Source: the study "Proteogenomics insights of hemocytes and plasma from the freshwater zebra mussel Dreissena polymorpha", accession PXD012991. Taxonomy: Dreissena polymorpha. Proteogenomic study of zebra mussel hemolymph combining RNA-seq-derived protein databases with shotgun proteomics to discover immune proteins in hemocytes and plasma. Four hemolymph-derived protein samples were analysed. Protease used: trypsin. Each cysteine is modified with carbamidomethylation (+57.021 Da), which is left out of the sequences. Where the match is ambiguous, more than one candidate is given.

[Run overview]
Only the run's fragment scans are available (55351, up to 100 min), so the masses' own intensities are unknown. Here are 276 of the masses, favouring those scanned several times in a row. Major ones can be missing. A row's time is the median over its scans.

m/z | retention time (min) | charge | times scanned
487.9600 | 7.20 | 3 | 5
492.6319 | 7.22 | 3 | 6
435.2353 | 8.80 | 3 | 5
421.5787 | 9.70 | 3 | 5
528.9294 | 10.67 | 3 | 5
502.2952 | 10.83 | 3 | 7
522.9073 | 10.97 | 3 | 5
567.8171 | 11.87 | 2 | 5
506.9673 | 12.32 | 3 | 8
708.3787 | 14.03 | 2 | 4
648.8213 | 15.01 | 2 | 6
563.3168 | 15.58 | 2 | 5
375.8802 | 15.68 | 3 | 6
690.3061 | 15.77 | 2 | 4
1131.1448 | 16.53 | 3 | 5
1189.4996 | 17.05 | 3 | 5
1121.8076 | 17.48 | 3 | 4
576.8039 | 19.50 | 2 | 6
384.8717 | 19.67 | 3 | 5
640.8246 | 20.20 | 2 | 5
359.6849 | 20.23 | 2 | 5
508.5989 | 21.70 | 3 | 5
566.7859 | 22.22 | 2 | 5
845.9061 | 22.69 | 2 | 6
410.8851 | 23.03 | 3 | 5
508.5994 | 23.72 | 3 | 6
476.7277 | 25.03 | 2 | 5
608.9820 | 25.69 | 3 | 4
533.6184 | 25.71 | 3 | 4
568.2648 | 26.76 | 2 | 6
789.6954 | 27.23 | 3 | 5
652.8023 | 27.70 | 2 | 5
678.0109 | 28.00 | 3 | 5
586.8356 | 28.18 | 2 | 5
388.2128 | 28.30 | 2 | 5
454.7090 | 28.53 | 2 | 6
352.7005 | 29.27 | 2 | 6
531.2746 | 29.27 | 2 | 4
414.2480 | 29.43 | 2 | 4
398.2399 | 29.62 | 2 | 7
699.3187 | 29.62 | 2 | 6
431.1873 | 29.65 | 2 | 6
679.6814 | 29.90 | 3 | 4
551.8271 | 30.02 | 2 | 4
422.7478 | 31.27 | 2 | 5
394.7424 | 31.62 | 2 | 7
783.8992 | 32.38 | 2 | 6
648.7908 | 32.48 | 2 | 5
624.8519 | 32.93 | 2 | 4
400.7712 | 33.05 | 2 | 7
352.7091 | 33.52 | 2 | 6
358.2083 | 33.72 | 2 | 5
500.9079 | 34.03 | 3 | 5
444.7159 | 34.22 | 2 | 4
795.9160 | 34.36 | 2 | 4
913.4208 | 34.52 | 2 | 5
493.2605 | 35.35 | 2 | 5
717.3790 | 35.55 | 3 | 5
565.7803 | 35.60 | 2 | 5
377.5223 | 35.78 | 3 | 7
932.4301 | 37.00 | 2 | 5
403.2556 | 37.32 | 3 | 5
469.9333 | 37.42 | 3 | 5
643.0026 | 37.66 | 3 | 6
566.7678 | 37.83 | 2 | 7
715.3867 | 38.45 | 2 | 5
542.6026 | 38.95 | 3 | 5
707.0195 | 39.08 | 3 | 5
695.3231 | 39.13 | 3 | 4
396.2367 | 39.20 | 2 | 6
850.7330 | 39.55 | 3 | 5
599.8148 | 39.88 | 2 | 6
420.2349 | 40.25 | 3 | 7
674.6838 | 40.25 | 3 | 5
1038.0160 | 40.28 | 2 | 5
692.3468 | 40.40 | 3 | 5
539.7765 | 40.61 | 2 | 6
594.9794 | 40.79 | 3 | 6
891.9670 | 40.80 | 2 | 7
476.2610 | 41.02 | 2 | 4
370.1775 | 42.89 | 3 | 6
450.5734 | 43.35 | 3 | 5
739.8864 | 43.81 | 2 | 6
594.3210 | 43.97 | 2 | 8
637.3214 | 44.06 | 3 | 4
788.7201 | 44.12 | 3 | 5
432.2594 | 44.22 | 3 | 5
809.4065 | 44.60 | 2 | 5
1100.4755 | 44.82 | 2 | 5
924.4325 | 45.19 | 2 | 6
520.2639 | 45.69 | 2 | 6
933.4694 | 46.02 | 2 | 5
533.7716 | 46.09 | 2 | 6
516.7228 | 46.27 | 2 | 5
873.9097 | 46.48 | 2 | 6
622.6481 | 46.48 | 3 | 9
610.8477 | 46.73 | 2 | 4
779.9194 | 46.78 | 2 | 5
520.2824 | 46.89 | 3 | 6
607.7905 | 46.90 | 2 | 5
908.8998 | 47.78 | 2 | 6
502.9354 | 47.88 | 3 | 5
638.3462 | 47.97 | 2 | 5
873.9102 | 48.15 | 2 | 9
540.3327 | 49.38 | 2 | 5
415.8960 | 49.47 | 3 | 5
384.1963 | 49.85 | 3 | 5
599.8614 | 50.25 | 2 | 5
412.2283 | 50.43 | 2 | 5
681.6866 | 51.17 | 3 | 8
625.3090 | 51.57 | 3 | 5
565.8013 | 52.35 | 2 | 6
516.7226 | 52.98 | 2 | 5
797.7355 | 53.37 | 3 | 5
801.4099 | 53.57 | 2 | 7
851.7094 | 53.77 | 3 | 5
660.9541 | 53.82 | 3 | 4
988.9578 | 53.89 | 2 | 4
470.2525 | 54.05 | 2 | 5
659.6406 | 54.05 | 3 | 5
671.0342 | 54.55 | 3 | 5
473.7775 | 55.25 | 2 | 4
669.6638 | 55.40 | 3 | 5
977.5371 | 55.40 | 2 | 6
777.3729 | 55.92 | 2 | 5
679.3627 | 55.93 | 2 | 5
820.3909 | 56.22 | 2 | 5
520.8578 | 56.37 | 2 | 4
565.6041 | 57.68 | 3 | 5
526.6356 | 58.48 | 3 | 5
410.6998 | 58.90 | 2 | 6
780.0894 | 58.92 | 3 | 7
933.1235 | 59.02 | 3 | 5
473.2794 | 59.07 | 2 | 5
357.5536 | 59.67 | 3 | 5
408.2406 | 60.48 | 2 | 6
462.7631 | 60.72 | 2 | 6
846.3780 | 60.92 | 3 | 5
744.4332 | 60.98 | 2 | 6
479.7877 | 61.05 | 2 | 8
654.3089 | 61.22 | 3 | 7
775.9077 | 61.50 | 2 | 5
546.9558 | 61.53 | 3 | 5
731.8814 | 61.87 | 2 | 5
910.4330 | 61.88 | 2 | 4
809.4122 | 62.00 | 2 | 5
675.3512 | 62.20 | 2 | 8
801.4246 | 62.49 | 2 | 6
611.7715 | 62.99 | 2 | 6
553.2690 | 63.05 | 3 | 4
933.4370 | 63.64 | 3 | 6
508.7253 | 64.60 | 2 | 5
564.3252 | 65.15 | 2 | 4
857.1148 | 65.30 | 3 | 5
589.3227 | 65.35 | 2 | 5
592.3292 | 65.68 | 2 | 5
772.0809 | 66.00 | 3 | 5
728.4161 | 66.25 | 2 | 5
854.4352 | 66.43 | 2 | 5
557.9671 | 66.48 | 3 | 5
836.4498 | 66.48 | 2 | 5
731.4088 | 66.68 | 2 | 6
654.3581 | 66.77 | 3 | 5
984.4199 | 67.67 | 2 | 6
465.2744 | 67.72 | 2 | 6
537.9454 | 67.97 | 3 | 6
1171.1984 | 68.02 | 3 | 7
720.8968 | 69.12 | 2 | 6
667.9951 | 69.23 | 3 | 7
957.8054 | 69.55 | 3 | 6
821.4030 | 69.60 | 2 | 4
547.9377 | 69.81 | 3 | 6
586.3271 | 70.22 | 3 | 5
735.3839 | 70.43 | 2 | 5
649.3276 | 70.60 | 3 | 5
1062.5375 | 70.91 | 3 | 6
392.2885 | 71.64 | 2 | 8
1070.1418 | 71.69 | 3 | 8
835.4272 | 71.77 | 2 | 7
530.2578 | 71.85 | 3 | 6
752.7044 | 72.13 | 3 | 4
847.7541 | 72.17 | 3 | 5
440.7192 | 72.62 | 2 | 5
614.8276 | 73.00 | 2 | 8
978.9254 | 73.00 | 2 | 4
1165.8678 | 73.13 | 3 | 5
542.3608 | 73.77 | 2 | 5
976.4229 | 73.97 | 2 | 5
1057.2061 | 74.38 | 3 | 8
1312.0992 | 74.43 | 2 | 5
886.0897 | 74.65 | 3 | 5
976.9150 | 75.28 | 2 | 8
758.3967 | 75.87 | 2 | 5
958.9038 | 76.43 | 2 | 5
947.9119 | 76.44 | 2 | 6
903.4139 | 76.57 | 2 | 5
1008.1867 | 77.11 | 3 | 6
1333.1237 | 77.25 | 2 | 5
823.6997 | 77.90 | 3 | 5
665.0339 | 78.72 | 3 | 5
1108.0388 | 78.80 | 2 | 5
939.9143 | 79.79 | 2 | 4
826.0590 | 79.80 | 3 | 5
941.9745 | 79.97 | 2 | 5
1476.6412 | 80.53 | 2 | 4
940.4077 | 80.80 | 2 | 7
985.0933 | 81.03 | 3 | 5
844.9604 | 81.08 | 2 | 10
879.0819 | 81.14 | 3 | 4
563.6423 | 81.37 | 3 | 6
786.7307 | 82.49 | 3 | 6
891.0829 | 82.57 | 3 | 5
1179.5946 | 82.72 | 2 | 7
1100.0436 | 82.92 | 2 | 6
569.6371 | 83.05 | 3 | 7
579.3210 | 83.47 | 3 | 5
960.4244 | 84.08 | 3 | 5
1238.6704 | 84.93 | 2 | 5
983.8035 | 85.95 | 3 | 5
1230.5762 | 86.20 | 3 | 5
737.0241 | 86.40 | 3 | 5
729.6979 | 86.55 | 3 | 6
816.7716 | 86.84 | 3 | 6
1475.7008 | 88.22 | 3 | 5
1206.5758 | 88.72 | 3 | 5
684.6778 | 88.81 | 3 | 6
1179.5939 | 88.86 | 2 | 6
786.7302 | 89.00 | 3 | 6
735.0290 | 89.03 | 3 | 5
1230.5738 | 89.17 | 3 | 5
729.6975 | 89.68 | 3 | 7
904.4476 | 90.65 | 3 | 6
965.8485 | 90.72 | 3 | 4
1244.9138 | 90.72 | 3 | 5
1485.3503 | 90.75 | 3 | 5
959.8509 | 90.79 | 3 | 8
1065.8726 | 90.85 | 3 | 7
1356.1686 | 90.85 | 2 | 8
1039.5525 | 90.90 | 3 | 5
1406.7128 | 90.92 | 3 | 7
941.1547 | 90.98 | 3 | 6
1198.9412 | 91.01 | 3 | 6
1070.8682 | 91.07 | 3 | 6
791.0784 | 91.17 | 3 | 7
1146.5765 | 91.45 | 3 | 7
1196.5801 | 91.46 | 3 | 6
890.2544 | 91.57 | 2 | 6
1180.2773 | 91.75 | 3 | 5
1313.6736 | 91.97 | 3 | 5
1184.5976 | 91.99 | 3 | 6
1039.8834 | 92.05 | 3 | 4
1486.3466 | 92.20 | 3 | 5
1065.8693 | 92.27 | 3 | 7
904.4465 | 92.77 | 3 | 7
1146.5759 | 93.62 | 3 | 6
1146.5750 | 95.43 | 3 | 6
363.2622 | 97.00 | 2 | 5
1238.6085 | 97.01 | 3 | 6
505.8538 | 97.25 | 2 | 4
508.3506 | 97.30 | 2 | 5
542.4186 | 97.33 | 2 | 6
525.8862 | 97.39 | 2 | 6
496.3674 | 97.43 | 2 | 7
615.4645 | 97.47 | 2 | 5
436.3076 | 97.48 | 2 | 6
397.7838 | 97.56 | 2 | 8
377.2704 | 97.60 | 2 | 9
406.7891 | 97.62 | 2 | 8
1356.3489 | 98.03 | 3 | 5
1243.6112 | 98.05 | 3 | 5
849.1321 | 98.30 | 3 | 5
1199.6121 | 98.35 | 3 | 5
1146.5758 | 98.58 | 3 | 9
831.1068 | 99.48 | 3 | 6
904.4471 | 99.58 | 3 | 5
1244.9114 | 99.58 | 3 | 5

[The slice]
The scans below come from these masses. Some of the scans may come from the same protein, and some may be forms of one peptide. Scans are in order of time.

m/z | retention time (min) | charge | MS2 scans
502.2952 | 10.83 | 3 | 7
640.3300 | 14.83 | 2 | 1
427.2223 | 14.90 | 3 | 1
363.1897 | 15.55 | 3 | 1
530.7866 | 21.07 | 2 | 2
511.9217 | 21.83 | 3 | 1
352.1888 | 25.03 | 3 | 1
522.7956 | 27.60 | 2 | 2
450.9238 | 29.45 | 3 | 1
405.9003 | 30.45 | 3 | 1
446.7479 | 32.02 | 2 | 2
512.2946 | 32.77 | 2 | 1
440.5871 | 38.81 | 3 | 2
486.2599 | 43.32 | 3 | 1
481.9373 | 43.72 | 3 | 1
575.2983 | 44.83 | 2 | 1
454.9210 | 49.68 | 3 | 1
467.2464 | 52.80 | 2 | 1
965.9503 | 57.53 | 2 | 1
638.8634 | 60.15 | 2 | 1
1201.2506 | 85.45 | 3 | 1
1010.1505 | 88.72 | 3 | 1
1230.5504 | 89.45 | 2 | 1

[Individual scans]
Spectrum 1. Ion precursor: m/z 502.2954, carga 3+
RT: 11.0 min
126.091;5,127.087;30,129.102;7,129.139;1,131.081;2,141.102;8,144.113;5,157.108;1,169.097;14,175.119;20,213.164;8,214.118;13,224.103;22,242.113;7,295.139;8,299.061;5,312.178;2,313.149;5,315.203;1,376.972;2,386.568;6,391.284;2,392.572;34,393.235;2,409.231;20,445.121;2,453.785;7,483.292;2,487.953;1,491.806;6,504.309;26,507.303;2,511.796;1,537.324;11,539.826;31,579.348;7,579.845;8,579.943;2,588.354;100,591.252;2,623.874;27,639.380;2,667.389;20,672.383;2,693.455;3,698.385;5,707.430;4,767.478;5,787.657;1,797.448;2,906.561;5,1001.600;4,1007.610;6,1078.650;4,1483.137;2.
Top hit: not identified

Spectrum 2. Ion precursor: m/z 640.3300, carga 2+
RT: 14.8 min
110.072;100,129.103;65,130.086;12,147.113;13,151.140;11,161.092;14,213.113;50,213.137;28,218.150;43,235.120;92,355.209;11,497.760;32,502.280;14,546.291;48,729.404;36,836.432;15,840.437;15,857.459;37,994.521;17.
Top hit: TSPHQVQFHAK
ID confidence: 0.99
Fragment assignments: 110.072 H immonium, 129.103 y1-H2O, 130.086 y1-NH3, 147.113 y1, 161.092 a2, 218.150 y2, 235.120 int. PH, 355.209 y3, 497.760 y8²⁺, 502.280 y4, 546.291 y9²⁺, 729.404 y6, 840.437 y7-NH3, 857.459 y7, 994.521 y8

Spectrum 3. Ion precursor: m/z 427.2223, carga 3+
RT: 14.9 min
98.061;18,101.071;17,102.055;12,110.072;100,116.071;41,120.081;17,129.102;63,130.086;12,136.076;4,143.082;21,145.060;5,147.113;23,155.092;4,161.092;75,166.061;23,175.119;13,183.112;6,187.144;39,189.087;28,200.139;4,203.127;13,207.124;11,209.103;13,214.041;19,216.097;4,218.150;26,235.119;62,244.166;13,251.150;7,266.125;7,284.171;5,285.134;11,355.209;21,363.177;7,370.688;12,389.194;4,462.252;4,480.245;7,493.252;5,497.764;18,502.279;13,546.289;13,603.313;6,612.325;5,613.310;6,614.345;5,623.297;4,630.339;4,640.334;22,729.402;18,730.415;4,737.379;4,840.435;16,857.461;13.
The same neutral mass as scan 2, at another charge and at about the same time. The peaks in common include scan 2's y1, y2, y3, y4, y6, y7, y8²⁺ and y9²⁺.
Top hit: TSPHQVQFHAK
ID confidence: 0.99
Fragment assignments: 101.071 Q immonium, 110.072 H immonium, 120.081 F immonium, 129.102 y1-H2O, 130.086 y1-NH3, 147.113 y1, 161.092 a2, 189.087 b2, 200.139 y2-H2O, 207.124 int. PH-CO, 209.103 int. HA, 218.150 y2, 235.119 int. PH, 266.125 int. HQ, 285.134 int. FH, 355.209 y3, 363.177 int. PHQ, 493.252 int. HQVQ, 497.764 y8²⁺, 502.279 y4, 546.289 y9²⁺, 613.310 y5-NH3, 630.339 y5, 640.334 precursor²⁺, 729.402 y6, 840.435 y7-NH3, 857.461 y7

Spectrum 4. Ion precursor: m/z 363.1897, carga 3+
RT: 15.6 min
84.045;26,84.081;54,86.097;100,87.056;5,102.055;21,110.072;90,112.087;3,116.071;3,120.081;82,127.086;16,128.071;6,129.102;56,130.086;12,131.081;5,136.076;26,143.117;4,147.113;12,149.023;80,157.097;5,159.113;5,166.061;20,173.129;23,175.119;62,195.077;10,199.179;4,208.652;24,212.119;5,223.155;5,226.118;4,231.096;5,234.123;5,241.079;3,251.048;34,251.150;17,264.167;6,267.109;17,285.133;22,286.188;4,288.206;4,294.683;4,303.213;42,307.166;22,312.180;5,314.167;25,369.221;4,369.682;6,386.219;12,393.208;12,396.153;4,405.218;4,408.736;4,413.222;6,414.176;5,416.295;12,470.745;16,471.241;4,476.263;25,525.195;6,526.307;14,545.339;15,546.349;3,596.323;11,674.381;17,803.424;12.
Top hit: FHEEEIKR
ID confidence: 0.99
Fragment assignments: 84.045 E-H2O immonium, 84.081 K-NH3 immonium, 86.097 L/I immonium, 102.055 E immonium, 110.072 H immonium, 112.087 R-NH3 immonium, 120.081 F immonium, 175.119 y1, 208.652 y3²⁺, 264.167 y4-H2O²⁺, 267.109 int. HE, 285.133 b2, 286.188 y2-NH3, 303.213 y2, 314.167 y7³⁺, 393.208 y6-H2O²⁺, 396.153 int. HEE, 414.176 b3, 416.295 y3, 470.745 y7²⁺, 525.195 int. HEEE, 545.339 y4, 674.381 y5, 803.424 y6

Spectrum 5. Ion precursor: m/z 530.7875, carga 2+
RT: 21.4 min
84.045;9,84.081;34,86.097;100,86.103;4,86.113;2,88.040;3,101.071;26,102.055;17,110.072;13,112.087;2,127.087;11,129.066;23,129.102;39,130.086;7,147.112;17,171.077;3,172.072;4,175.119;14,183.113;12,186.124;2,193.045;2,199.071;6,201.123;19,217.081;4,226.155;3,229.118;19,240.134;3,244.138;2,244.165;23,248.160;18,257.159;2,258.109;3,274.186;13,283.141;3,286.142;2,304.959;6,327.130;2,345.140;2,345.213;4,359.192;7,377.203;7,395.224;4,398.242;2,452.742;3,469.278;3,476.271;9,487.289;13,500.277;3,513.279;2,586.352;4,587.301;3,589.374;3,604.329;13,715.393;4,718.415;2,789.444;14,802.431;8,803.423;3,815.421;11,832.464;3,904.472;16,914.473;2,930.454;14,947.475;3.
Top hit: IDGK(+43.01)QVETK
ID confidence: 0.55
Competing matches: (+43.01)-IDGKQVETK - 0.35
These differ only in where the modification sits.
Fragment assignments (best match): 84.045 E-H2O immonium, 84.081 K-NH3 immonium, 86.097 L/I immonium, 88.040 D immonium, 101.071 Q immonium, 102.055 E immonium, 129.102 y1-H2O, 130.086 y1-NH3, 147.112 y1, 201.123 a2, 229.118 b2, 248.160 y2, 286.142 b3, 359.192 y3-H2O, 377.203 y3, 476.271 y4, 587.301 y5-NH3, 604.329 y5, 815.421 y7-NH3, 930.454 y8-NH3, 947.475 y8

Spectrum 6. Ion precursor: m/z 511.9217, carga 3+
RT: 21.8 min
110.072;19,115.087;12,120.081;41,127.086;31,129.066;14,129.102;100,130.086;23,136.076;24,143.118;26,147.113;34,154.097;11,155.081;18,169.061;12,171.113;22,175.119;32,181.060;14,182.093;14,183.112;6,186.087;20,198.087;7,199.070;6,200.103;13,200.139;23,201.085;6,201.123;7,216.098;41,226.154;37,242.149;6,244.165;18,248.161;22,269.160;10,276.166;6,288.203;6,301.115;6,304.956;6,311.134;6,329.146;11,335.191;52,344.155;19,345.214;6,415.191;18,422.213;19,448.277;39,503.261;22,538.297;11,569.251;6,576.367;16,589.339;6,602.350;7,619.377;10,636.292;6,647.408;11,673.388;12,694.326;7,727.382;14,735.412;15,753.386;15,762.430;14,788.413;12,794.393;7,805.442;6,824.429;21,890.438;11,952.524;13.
Top hit: SQQAEGQDAK(+43.01)ISTK
ID confidence: 0.90
Fragment assignments: 129.102 y1-H2O, 130.086 y1-NH3, 147.113 y1, 198.087 b2-H2O, 199.070 b2-NH3, 216.098 b2, 248.161 y2, 301.115 int. GQD, 311.134 int. QAE-H2O, 329.146 int. QAE, 335.191 y3, 344.155 b3, 415.191 b4, 448.277 y4, 602.350 y5-NH3, 619.377 y5, 673.388 y6-NH3, 694.326 b13²⁺, 788.413 y7-NH3, 805.442 y7

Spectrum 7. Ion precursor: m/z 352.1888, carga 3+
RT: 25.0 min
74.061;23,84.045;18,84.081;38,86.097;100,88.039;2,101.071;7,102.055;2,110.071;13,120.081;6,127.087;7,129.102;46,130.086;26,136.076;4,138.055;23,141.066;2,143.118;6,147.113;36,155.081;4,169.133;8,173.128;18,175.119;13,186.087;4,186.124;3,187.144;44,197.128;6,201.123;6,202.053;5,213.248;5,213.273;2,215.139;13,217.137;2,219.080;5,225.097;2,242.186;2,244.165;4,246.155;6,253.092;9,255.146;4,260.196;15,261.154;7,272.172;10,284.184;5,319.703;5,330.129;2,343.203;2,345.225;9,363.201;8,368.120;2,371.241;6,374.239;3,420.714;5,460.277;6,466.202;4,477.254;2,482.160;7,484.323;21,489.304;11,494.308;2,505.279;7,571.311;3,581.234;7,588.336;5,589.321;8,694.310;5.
Top hit: TLDHDNVLK
ID confidence: 0.99
Fragment assignments: 74.061 y1²⁺, 84.081 K-NH3 immonium, 86.097 L/I immonium, 88.039 D immonium, 110.071 H immonium, 129.102 y1-H2O, 130.086 y1-NH3, 147.113 y1, 187.144 a2, 197.128 b2-H2O, 215.139 b2, 225.097 int. DH-CO, 242.186 y2-H2O, 253.092 int. DH, 260.196 y2, 363.201 y6²⁺, 368.120 int. DHD, 420.714 y7²⁺, 466.202 int. HDNV, 477.254 y8²⁺, 482.160 int. DHDN, 571.311 y5-NH3, 588.336 y5

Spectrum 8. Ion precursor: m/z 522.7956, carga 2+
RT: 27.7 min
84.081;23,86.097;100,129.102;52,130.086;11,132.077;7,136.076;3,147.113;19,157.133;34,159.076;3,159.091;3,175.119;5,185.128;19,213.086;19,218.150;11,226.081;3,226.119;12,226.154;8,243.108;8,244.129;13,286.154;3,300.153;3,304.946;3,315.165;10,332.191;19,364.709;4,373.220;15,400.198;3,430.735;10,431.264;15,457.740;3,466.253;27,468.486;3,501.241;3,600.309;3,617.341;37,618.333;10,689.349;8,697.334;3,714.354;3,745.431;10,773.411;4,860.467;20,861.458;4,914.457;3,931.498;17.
Top hit: IADKWVNAK
ID confidence: 0.99
Fragment assignments: 84.081 K-NH3 immonium, 86.097 L/I immonium, 129.102 y1-H2O, 130.086 y1-NH3, 147.113 y1, 157.133 a2, 159.091 W immonium, 185.128 b2, 218.150 y2, 244.129 int. DK, 286.154 int. WV, 300.153 b3, 315.165 y3-NH3, 332.191 y3, 364.709 y6-NH3²⁺, 373.220 y6²⁺, 400.198 int. WVN, 430.735 y7²⁺, 431.264 y4, 457.740 y8-NH3²⁺, 466.253 y8²⁺, 600.309 y5-NH3, 617.341 y5, 745.431 y6, 860.467 y7, 931.498 y8

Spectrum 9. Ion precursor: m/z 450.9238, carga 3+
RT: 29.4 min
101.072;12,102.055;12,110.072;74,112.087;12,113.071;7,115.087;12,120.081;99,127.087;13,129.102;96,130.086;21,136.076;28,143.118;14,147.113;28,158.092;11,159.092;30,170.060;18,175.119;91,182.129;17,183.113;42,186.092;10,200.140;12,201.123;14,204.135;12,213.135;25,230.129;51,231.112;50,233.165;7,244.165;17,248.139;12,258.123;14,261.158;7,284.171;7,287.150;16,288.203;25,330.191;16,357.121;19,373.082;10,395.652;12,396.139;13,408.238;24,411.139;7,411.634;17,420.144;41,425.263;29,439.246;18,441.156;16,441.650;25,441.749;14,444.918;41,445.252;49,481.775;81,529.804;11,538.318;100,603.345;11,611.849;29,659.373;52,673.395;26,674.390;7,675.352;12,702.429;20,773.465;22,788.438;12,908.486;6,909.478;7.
Top hit: QFLFRPHHIR
ID confidence: 0.99
Fragment assignments: 101.072 a1, 110.072 H immonium, 112.087 R-NH3 immonium, 120.081 F immonium, 158.092 y1-NH3, 175.119 y1, 213.135 y3²⁺, 233.165 int. FL-CO, 248.139 a2, 258.123 b2-H2O, 261.158 int. FL, 288.203 y2, 330.191 y5²⁺, 408.238 y6²⁺, 425.263 y3, 444.918 precursor-H2O³⁺, 445.252 precursor-NH3³⁺, 481.775 y7²⁺, 529.804 y8-NH3²⁺, 538.318 y8²⁺, 611.849 y9²⁺, 659.373 y5, 908.486 b7-H2O, 909.478 b7-NH3

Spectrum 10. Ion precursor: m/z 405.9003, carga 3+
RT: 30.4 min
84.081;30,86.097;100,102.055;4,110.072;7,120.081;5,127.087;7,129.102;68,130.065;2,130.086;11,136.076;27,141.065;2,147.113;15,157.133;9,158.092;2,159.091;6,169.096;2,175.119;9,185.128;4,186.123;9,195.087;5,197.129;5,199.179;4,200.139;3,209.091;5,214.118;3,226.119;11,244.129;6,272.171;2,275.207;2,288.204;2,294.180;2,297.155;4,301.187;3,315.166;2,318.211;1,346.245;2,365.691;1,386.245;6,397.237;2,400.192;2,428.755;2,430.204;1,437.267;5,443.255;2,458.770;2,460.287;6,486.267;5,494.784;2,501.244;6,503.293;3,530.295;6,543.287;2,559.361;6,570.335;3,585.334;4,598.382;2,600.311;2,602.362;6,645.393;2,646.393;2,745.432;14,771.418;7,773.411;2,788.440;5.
Top hit: (+43.01)-IADKWVNAKK
ID confidence: 0.40
Competing matches: IADKWVNAK(+43.01)K - 0.30; IADK(+43.01)WVNAKK - 0.05
These differ only in where the modification sits.
Fragment assignments (best match): 84.081 K-NH3 immonium, 86.097 L/I immonium, 129.102 a1, 130.086 y1-NH3, 147.113 y1, 159.091 W immonium, 186.123 int. VN-CO, 200.139 a2, 214.118 int. VN, 244.129 int. DK, 275.207 y2, 315.166 a3, 346.245 y3, 428.755 y7-NH3²⁺, 437.267 y7²⁺, 443.255 y4-NH3, 460.287 y4, 486.267 y8-NH3²⁺, 494.784 y8²⁺, 501.244 int. ADKW, 530.295 y9²⁺, 559.361 y5, 745.432 y6

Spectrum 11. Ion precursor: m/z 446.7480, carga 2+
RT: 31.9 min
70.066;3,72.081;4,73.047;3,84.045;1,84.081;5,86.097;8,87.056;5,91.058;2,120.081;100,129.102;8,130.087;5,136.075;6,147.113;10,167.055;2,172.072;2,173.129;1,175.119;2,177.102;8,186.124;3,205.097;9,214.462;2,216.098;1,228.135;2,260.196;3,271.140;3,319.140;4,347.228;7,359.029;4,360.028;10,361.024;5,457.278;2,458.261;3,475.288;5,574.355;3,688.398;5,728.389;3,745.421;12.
Top hit: FGNVQSIK
ID confidence: 0.99
Fragment assignments: 72.081 V immonium, 84.045 Q-NH3 immonium, 84.081 K-NH3 immonium, 86.097 L/I immonium, 87.056 N immonium, 120.081 F immonium, 129.102 y1-H2O, 130.087 y1-NH3, 147.113 y1, 172.072 int. GN, 177.102 a2, 205.097 b2, 216.098 int. QS, 228.135 int. VQ, 260.196 y2, 271.140 int. GNV, 319.140 b3, 347.228 y3, 457.278 y4-H2O, 458.261 y4-NH3, 475.288 y4, 574.355 y5, 688.398 y6, 728.389 y7-NH3, 745.421 y7

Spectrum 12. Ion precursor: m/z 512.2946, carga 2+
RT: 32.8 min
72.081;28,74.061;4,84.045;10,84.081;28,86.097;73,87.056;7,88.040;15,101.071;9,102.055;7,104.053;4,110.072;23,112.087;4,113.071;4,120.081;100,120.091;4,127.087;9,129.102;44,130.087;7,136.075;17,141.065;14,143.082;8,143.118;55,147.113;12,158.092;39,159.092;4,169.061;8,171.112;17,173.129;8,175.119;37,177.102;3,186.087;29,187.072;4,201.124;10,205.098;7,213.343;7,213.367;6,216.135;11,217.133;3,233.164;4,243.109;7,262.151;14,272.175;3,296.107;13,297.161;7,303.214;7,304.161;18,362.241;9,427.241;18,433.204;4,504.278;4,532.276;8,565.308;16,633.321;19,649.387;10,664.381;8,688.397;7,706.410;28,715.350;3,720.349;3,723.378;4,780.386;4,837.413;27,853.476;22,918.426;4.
Top hit: GLFGSSISKK
ID confidence: 0.98
Fragment assignments: 84.081 K-NH3 immonium, 86.097 L/I immonium, 120.081 F immonium, 129.102 y1-H2O, 130.087 y1-NH3, 143.118 a2, 147.113 y1, 171.112 b2, 362.241 y3, 427.241 y8²⁺, 649.387 y6, 688.397 y7-H2O, 706.410 y7, 853.476 y8

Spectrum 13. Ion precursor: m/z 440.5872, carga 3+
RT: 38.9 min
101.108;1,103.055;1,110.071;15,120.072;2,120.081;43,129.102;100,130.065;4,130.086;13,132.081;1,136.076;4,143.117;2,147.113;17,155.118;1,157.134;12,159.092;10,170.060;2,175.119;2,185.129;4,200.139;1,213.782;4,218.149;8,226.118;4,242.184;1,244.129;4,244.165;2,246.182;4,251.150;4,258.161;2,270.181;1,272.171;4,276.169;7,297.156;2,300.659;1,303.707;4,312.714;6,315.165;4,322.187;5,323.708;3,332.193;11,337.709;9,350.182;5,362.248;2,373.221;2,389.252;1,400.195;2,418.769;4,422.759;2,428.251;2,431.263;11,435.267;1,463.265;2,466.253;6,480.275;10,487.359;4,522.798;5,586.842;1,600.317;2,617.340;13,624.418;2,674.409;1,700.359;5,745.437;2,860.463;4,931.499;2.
Compared with scan 8, the neutral mass is about 275.16 Da heavier. The peaks in common include that scan's y3, y4, y5, y6, y6²⁺, y7, y8 and y8²⁺.
Top hit: FKIADKWVNAK
ID confidence: 0.99
Fragment assignments: 101.108 K immonium, 120.081 F immonium, 129.102 y1-H2O, 130.086 y1-NH3, 147.113 y1, 159.092 W immonium, 200.139 y2-H2O, 218.149 y2, 258.161 b2-H2O, 276.169 b2, 300.659 y5-NH3²⁺, 315.165 y3-NH3, 332.193 y3, 373.221 y6²⁺, 389.252 b3, 400.195 int. WVN, 428.251 int. KIAD, 431.263 y4, 466.253 y8²⁺, 522.798 y9²⁺, 586.842 y10²⁺, 600.317 y5-NH3, 617.340 y5, 745.437 y6, 860.463 y7, 931.499 y8

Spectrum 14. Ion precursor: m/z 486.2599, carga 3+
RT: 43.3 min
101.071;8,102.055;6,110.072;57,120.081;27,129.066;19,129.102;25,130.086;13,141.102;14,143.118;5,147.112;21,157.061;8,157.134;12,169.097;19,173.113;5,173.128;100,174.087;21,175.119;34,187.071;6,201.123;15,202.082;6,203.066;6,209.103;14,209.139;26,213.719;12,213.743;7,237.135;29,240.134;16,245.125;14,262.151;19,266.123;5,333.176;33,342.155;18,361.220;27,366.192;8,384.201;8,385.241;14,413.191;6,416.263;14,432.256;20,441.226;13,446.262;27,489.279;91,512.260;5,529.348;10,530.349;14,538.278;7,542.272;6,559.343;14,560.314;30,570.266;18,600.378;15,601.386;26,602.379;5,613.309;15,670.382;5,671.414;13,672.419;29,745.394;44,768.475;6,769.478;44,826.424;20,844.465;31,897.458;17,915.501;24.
Top hit: SLFGHAVGGAAGAVSR
ID confidence: 0.99
Fragment assignments: 101.071 int. GA-CO, 110.072 H immonium, 120.081 F immonium, 129.066 int. GA, 173.128 a2, 175.119 y1, 201.123 b2, 209.103 int. HA, 245.125 y2-NH3, 262.151 y2, 266.123 int. GHA, 342.155 int. FGH, 361.220 y3, 413.191 int. FGHA, 432.256 y4, 489.279 y5, 542.272 b5, 560.314 y6, 613.309 b6, 745.394 y9, 826.424 b9, 844.465 y10, 897.458 b10, 915.501 y11
Probable co-eluting peptide: NSPAALAGLR/2 at m/z 485.28, with 202.082 b2, 416.263 y4, 529.348 y5, 600.378 y6, 768.475 y8

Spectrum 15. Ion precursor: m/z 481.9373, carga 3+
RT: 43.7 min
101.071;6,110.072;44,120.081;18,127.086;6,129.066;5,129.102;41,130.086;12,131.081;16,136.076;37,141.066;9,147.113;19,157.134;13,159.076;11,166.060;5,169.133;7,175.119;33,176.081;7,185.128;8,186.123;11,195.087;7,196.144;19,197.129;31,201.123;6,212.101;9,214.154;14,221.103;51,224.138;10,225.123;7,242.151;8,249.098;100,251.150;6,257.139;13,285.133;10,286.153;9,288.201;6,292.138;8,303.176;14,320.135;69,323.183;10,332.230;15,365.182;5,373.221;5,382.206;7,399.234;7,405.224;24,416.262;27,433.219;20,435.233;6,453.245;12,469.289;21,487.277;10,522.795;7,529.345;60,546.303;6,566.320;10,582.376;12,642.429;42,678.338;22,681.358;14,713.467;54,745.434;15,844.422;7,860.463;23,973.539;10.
Top hit: QLASALDYLHGKK
ID confidence: 0.99
Fragment assignments: 101.071 a1, 110.072 H immonium, 129.102 y1-H2O, 130.086 y1-NH3, 136.076 Y immonium, 147.113 y1, 214.154 a2, 224.138 b2-H2O, 225.123 b2-NH3, 242.151 b2, 323.183 int. HGK, 332.230 y3, 373.221 y6²⁺, 382.206 b4-H2O, 453.245 b5-H2O, 469.289 y4, 487.277 y8²⁺, 522.795 y9²⁺, 566.320 y10²⁺, 582.376 y5, 681.358 b7-H2O, 745.434 y6, 844.422 b8-H2O, 860.463 y7, 973.539 y8

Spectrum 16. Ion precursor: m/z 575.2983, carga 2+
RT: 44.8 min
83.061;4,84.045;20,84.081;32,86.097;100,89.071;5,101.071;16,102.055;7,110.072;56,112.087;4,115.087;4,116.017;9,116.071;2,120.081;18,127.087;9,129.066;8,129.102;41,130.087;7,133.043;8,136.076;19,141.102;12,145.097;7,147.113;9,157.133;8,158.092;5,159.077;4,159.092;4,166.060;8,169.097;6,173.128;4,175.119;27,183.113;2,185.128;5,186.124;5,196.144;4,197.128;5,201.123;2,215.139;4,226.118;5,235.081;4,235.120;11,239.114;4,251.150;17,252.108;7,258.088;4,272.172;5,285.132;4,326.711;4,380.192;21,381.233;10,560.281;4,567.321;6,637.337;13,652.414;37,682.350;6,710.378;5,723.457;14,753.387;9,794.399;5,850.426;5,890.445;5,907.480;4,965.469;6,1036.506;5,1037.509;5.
Top hit: IADNVGEIYR
ID confidence: 0.99
Fragment assignments: 84.045 E-H2O immonium, 86.097 L/I immonium, 102.055 E immonium, 112.087 R-NH3 immonium, 136.076 Y immonium, 157.133 a2, 158.092 y1-NH3, 175.119 y1, 185.128 b2, 637.337 y5, 794.399 b8-H2O, 965.469 y8, 1036.506 y9, 1037.509 y9+i

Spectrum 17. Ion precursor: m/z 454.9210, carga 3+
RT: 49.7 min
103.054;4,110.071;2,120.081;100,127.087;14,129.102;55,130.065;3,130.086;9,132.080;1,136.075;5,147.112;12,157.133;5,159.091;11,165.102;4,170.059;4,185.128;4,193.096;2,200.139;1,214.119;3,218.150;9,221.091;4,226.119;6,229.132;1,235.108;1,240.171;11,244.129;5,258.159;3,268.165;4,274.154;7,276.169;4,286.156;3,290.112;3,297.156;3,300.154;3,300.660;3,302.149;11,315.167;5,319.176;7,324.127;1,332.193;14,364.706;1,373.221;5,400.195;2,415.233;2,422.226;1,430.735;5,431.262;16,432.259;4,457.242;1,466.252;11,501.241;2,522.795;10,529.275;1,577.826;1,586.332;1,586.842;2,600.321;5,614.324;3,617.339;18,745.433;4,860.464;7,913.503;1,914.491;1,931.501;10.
Top hit: (+43.01)-FKIADKWVNAK
ID confidence: 0.45
Competing matches: FK(+43.01)IADKWVNAK - 0.40
These differ only in where the modification sits.
Fragment assignments (best match): 120.081 F immonium, 129.102 y1-H2O, 130.086 y1-NH3, 147.112 y1, 157.133 int. IA-CO, 159.091 W immonium, 185.128 int. IA, 200.139 y2-H2O, 214.119 int. VN, 218.150 y2, 244.129 int. DK, 258.159 int. WV-CO, 286.156 int. WV, 300.154 int. IAD, 300.660 b5-H2O²⁺, 302.149 b2-NH3, 315.167 y3-NH3, 319.176 b2, 332.193 y3, 364.706 b6-H2O²⁺, 373.221 y6²⁺, 400.195 int. WVN, 415.233 b3-NH3, 422.226 y7-NH3²⁺, 430.735 y7²⁺, 431.262 y4, 432.259 b3, 466.252 y8²⁺, 501.241 int. ADKW, 522.795 y9²⁺, 529.275 int. DKWV, 586.842 y10²⁺, 617.339 y5, 745.433 y6, 860.464 y7, 914.491 b7-H2O, 931.501 y8

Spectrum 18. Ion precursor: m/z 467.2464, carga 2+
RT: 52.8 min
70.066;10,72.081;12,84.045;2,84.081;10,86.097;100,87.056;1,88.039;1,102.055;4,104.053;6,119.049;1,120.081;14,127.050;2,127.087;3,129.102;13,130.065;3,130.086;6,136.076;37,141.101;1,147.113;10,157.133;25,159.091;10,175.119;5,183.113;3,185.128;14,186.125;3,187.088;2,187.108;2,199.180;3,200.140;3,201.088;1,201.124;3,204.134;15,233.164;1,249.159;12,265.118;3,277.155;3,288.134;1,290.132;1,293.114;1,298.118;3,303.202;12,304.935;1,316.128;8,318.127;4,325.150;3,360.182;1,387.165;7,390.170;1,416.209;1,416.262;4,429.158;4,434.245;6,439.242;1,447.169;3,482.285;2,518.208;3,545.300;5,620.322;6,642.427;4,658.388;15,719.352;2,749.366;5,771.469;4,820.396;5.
Top hit: LAEWMVGK
ID confidence: 0.99
Fragment assignments: 72.081 V immonium, 84.045 E-H2O immonium, 84.081 K-NH3 immonium, 86.097 L/I immonium, 102.055 E immonium, 104.053 M immonium, 129.102 y1-H2O, 130.086 y1-NH3, 147.113 y1, 157.133 a2, 159.091 W immonium, 185.128 b2, 186.125 y2-H2O, 187.108 y2-NH3, 201.088 int. AE, 204.134 y2, 288.134 int. EW-CO, 290.132 int. WM-CO, 298.118 int. EW-H2O, 303.202 y3, 316.128 int. EW, 318.127 int. WM, 387.165 int. AEW, 429.158 int. EWM-H2O, 434.245 y4, 447.169 int. EWM, 518.208 int. AEWM, 620.322 y5, 749.366 y6, 820.396 y7

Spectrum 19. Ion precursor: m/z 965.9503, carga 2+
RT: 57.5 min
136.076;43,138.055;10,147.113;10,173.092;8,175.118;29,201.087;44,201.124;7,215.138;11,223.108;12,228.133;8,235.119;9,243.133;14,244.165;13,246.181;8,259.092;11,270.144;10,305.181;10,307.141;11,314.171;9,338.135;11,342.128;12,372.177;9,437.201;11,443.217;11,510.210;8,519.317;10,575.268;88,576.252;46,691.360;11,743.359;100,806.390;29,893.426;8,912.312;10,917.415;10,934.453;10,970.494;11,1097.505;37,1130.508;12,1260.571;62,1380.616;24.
Top hit: AEIEEVYYQDGDTLSAK
ID confidence: 0.99
Fragment assignments: 136.076 Y immonium, 147.113 y1, 173.092 a2, 201.087 b2, 201.124 y2-NH3, 305.181 y3, 314.171 b3, 372.177 int. EIE, 443.217 b4, 519.317 y5, 691.360 y7, 806.390 y8, 917.415 y9-NH3, 934.453 y9, 1097.505 y10, 1260.571 y11

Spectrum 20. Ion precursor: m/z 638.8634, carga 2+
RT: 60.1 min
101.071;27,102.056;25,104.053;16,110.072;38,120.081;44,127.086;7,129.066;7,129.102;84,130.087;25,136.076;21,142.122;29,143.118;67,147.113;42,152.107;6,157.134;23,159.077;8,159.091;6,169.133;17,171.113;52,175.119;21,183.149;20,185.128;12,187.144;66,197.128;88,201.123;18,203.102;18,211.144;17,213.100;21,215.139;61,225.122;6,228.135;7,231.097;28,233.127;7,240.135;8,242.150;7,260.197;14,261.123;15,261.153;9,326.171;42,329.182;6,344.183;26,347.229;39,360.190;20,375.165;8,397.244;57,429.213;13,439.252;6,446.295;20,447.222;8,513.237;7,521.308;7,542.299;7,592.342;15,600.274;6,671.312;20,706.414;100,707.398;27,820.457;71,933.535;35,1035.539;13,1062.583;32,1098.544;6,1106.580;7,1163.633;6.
Top hit: LTELNPYVSIK
ID confidence: 0.99
Fragment assignments: 102.056 E immonium, 129.102 y1-H2O, 130.087 y1-NH3, 136.076 Y immonium, 147.113 y1, 187.144 a2, 197.128 b2-H2O, 201.123 int. SI, 203.102 int. TE-CO, 215.139 b2, 228.135 int. LN, 231.097 int. TE, 233.127 int. PY-CO, 260.197 y2, 261.123 int. PY, 326.171 b3-H2O, 344.183 b3, 347.229 y3, 360.190 int. PYV, 375.165 int. NPY, 439.252 b4-H2O, 446.295 y4, 447.222 int. PYVS, 706.414 y6, 820.457 y7, 933.535 y8, 1062.583 y9, 1163.633 y10

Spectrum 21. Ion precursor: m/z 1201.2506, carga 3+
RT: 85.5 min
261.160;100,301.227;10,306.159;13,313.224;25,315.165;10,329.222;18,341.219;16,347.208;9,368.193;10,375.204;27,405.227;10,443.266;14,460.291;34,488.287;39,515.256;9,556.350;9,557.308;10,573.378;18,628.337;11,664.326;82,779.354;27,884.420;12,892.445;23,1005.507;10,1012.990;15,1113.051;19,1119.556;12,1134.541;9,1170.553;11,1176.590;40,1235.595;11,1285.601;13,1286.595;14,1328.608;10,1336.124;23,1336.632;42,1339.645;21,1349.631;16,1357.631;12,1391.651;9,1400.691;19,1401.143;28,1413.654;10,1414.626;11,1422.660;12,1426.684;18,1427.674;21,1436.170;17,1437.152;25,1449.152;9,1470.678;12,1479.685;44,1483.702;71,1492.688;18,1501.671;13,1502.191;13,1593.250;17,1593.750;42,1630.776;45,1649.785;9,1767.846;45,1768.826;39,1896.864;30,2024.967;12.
Top hit: no peptide assigned

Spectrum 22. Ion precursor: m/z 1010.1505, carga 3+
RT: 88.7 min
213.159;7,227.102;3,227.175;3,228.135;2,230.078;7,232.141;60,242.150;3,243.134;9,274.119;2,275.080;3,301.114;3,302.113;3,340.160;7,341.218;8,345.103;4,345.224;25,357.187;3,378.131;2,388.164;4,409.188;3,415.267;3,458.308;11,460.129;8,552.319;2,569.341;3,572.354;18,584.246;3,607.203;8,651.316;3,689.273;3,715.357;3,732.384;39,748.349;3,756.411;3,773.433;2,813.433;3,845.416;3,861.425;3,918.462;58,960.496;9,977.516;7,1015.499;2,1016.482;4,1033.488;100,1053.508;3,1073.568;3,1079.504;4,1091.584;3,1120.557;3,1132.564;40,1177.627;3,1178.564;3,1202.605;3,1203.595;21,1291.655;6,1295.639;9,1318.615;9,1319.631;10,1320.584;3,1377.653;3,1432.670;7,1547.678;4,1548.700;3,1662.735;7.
Top hit: VIQGK(+43.01)GFGFIEFDDNDAVDWCNLIGR
ID confidence: 0.90
Fragment assignments: 213.159 b2, 227.175 int. LI, 228.135 int. NL, 230.078 int. DN, 232.141 y2, 242.150 int. IQ, 243.134 int. IE, 274.119 int. DW-CO, 275.080 int. CN, 301.114 int. NDA, 302.113 int. DW, 341.218 b3, 345.103 int. DDN, 345.224 y3, 357.187 int. QGK(+43.01), 378.131 int. FDD, 388.164 int. CNL, 409.188 int. GFGF, 458.308 y4, 460.129 int. DDND, 552.319 b5-NH3, 569.341 b5, 572.354 y5, 715.357 y6-NH3, 732.384 y6, 756.411 b7-NH3, 773.433 b7, 813.433 b8-NH3, 918.462 y7, 960.496 b9-NH3, 977.516 b9, 1033.488 y8, 1073.568 b10-NH3, 1132.564 y9, 1202.605 b11-NH3, 1203.595 y10, 1318.615 y11, 1432.670 y12, 1547.678 y13, 1662.735 y14

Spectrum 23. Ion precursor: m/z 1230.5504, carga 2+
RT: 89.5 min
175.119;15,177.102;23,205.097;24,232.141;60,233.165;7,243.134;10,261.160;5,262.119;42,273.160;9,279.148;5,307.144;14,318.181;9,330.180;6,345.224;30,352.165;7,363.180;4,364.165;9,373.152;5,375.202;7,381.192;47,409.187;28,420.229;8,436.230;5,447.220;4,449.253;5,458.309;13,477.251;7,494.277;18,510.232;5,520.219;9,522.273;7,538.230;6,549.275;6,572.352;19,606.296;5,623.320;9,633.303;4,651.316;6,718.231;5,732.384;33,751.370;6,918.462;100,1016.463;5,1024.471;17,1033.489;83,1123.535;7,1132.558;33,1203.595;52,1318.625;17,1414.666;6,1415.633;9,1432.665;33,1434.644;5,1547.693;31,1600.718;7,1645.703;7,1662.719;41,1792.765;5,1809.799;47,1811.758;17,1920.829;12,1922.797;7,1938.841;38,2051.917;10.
Against scan 22, the neutral mass is about 568.34 Da lighter. Recurring here: scan 22's y7, y8, y9, y10, y11, y12, y13 and y14.
Top hit: GFGFIEFDDNDAVDWCNLIGR
ID confidence: 0.99
Fragment assignments: 175.119 y1, 177.102 a2, 205.097 b2, 232.141 y2, 233.165 int. FI-CO, 243.134 int. IE, 261.160 int. FI, 262.119 b3, 318.181 int. GFI, 345.224 y3, 352.165 int. FGF, 381.192 a4, 409.187 b4, 458.309 y4, 494.277 a5, 522.273 b5, 572.352 y5, 623.320 a6, 633.303 b6-H2O, 651.316 b6, 732.384 y6, 918.462 y7, 1016.463 y8-NH3, 1033.489 y8, 1132.558 y9, 1203.595 y10, 1318.625 y11, 1414.666 y12-H2O, 1415.633 y12-NH3, 1432.665 y12, 1547.693 y13, 1645.703 y14-NH3, 1662.719 y14, 1792.765 y15-NH3, 1809.799 y15, 1920.829 y16-H2O, 1938.841 y16, 2051.917 y17
Probable co-eluting peptide: SDDVTVDAGLAAKEADELFAAGEYQVGTDESVFNR/3 at m/z 1230.57, with 436.230 y3, 751.370 y6, 1024.471 y9, 1123.535 y10, 1600.718 y14

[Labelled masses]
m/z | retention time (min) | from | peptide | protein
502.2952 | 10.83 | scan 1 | unassigned | -
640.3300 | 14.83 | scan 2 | TSPHQVQFHAK | Uncharacterized protein (A0A9D4RH05)
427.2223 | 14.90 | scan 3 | TSPHQVQFHAK | Uncharacterized protein (A0A9D4RH05)
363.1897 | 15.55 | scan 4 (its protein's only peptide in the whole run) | FHEEEIKR | ATP synthase F1 subunit epsilon (A0A9D4DGW9) (rests on one peptide)
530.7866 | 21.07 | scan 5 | IDGK(+43.01)QVETK (site uncertain) | RRM domain-containing protein (A0A9D4S7U8)
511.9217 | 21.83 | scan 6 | SQQAEGQDAK(+43.01)ISTK | RRM domain-containing protein (A0A9D4S7U8)
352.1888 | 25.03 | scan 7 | TLDHDNVLK | non-specific serine/threonine protein kinase (A0A9D4K0U8)
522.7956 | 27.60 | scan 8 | IADKWVNAK | RRM domain-containing protein (A0A9D4S7U8)
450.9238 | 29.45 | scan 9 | QFLFRPHHIR | Ubiquitin-activating enzyme E1 C-terminal domain-containing protein (A0A9D4H8D5)
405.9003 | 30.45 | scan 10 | (+43.01)-IADKWVNAKK (only a guess) | RRM domain-containing protein (A0A9D4S7U8), if the peptide is right
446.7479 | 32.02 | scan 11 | FGNVQSIK | RRM domain-containing protein (A0A9D4S7U8)
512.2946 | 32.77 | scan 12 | GLFGSSISKK | Uncharacterized protein (A0A9D4RH05)
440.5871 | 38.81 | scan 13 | FKIADKWVNAK | RRM domain-containing protein (A0A9D4S7U8)
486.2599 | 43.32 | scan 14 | SLFGHAVGGAAGAVSR | Uncharacterized protein (A0A9D4RH05)
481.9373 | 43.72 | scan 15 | QLASALDYLHGKK | non-specific serine/threonine protein kinase (A0A9D4K0U8)
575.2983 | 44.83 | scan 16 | IADNVGEIYR | Uncharacterized protein (A0A9D4RH05)
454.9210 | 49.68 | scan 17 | (+43.01)-FKIADKWVNAK (site uncertain) | RRM domain-containing protein (A0A9D4S7U8)
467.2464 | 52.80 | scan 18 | LAEWMVGK | Uncharacterized protein (A0A9D4RH05)
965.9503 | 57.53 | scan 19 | AEIEEVYYQDGDTLSAK | Uncharacterized protein (A0A9D4RH05)
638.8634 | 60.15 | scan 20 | LTELNPYVSIK | Ubiquitin-activating enzyme E1 C-terminal domain-containing protein (A0A9D4H8D5)
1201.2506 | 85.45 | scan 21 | unassigned | -
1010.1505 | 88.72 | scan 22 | VIQGK(+43.01)GFGFIEFDDNDAVDWCNLIGR | RRM domain-containing protein (A0A9D4S7U8)
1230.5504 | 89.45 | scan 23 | GFGFIEFDDNDAVDWCNLIGR | RRM domain-containing protein (A0A9D4S7U8)

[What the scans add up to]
- Scans 2, 3, 12, 14, 16, 18 and 19: 6 peptides of Uncharacterized protein (DPMN_029311, A0A9D4RH05). These scans cover residues 3-19, 590-600, 860-875, 979-988, 1094-1103 and 1112-1119 of its 1128 residues.
- Scans 5, 6, 8, 11, 13, 17, 22 and 23: 7 peptides of RRM domain-containing protein (DPMN_017848, A0A9D4S7U8). These scans cover residues 137-145, 151-164 and 187-231 of its 386 residues. Scan 10 may belong here too.
- Scans 7 and 15: 2 peptides of non-specific serine/threonine protein kinase (DPMN_129770, A0A9D4K0U8). These scans cover residues 60-68 and 116-128 of its 428 residues.
- Scans 9 and 20: 2 peptides of Ubiquitin-activating enzyme E1 C-terminal domain-containing protein (DPMN_103395, A0A9D4H8D5). These scans cover residues 94-104 and 465-474 of its 1006 residues.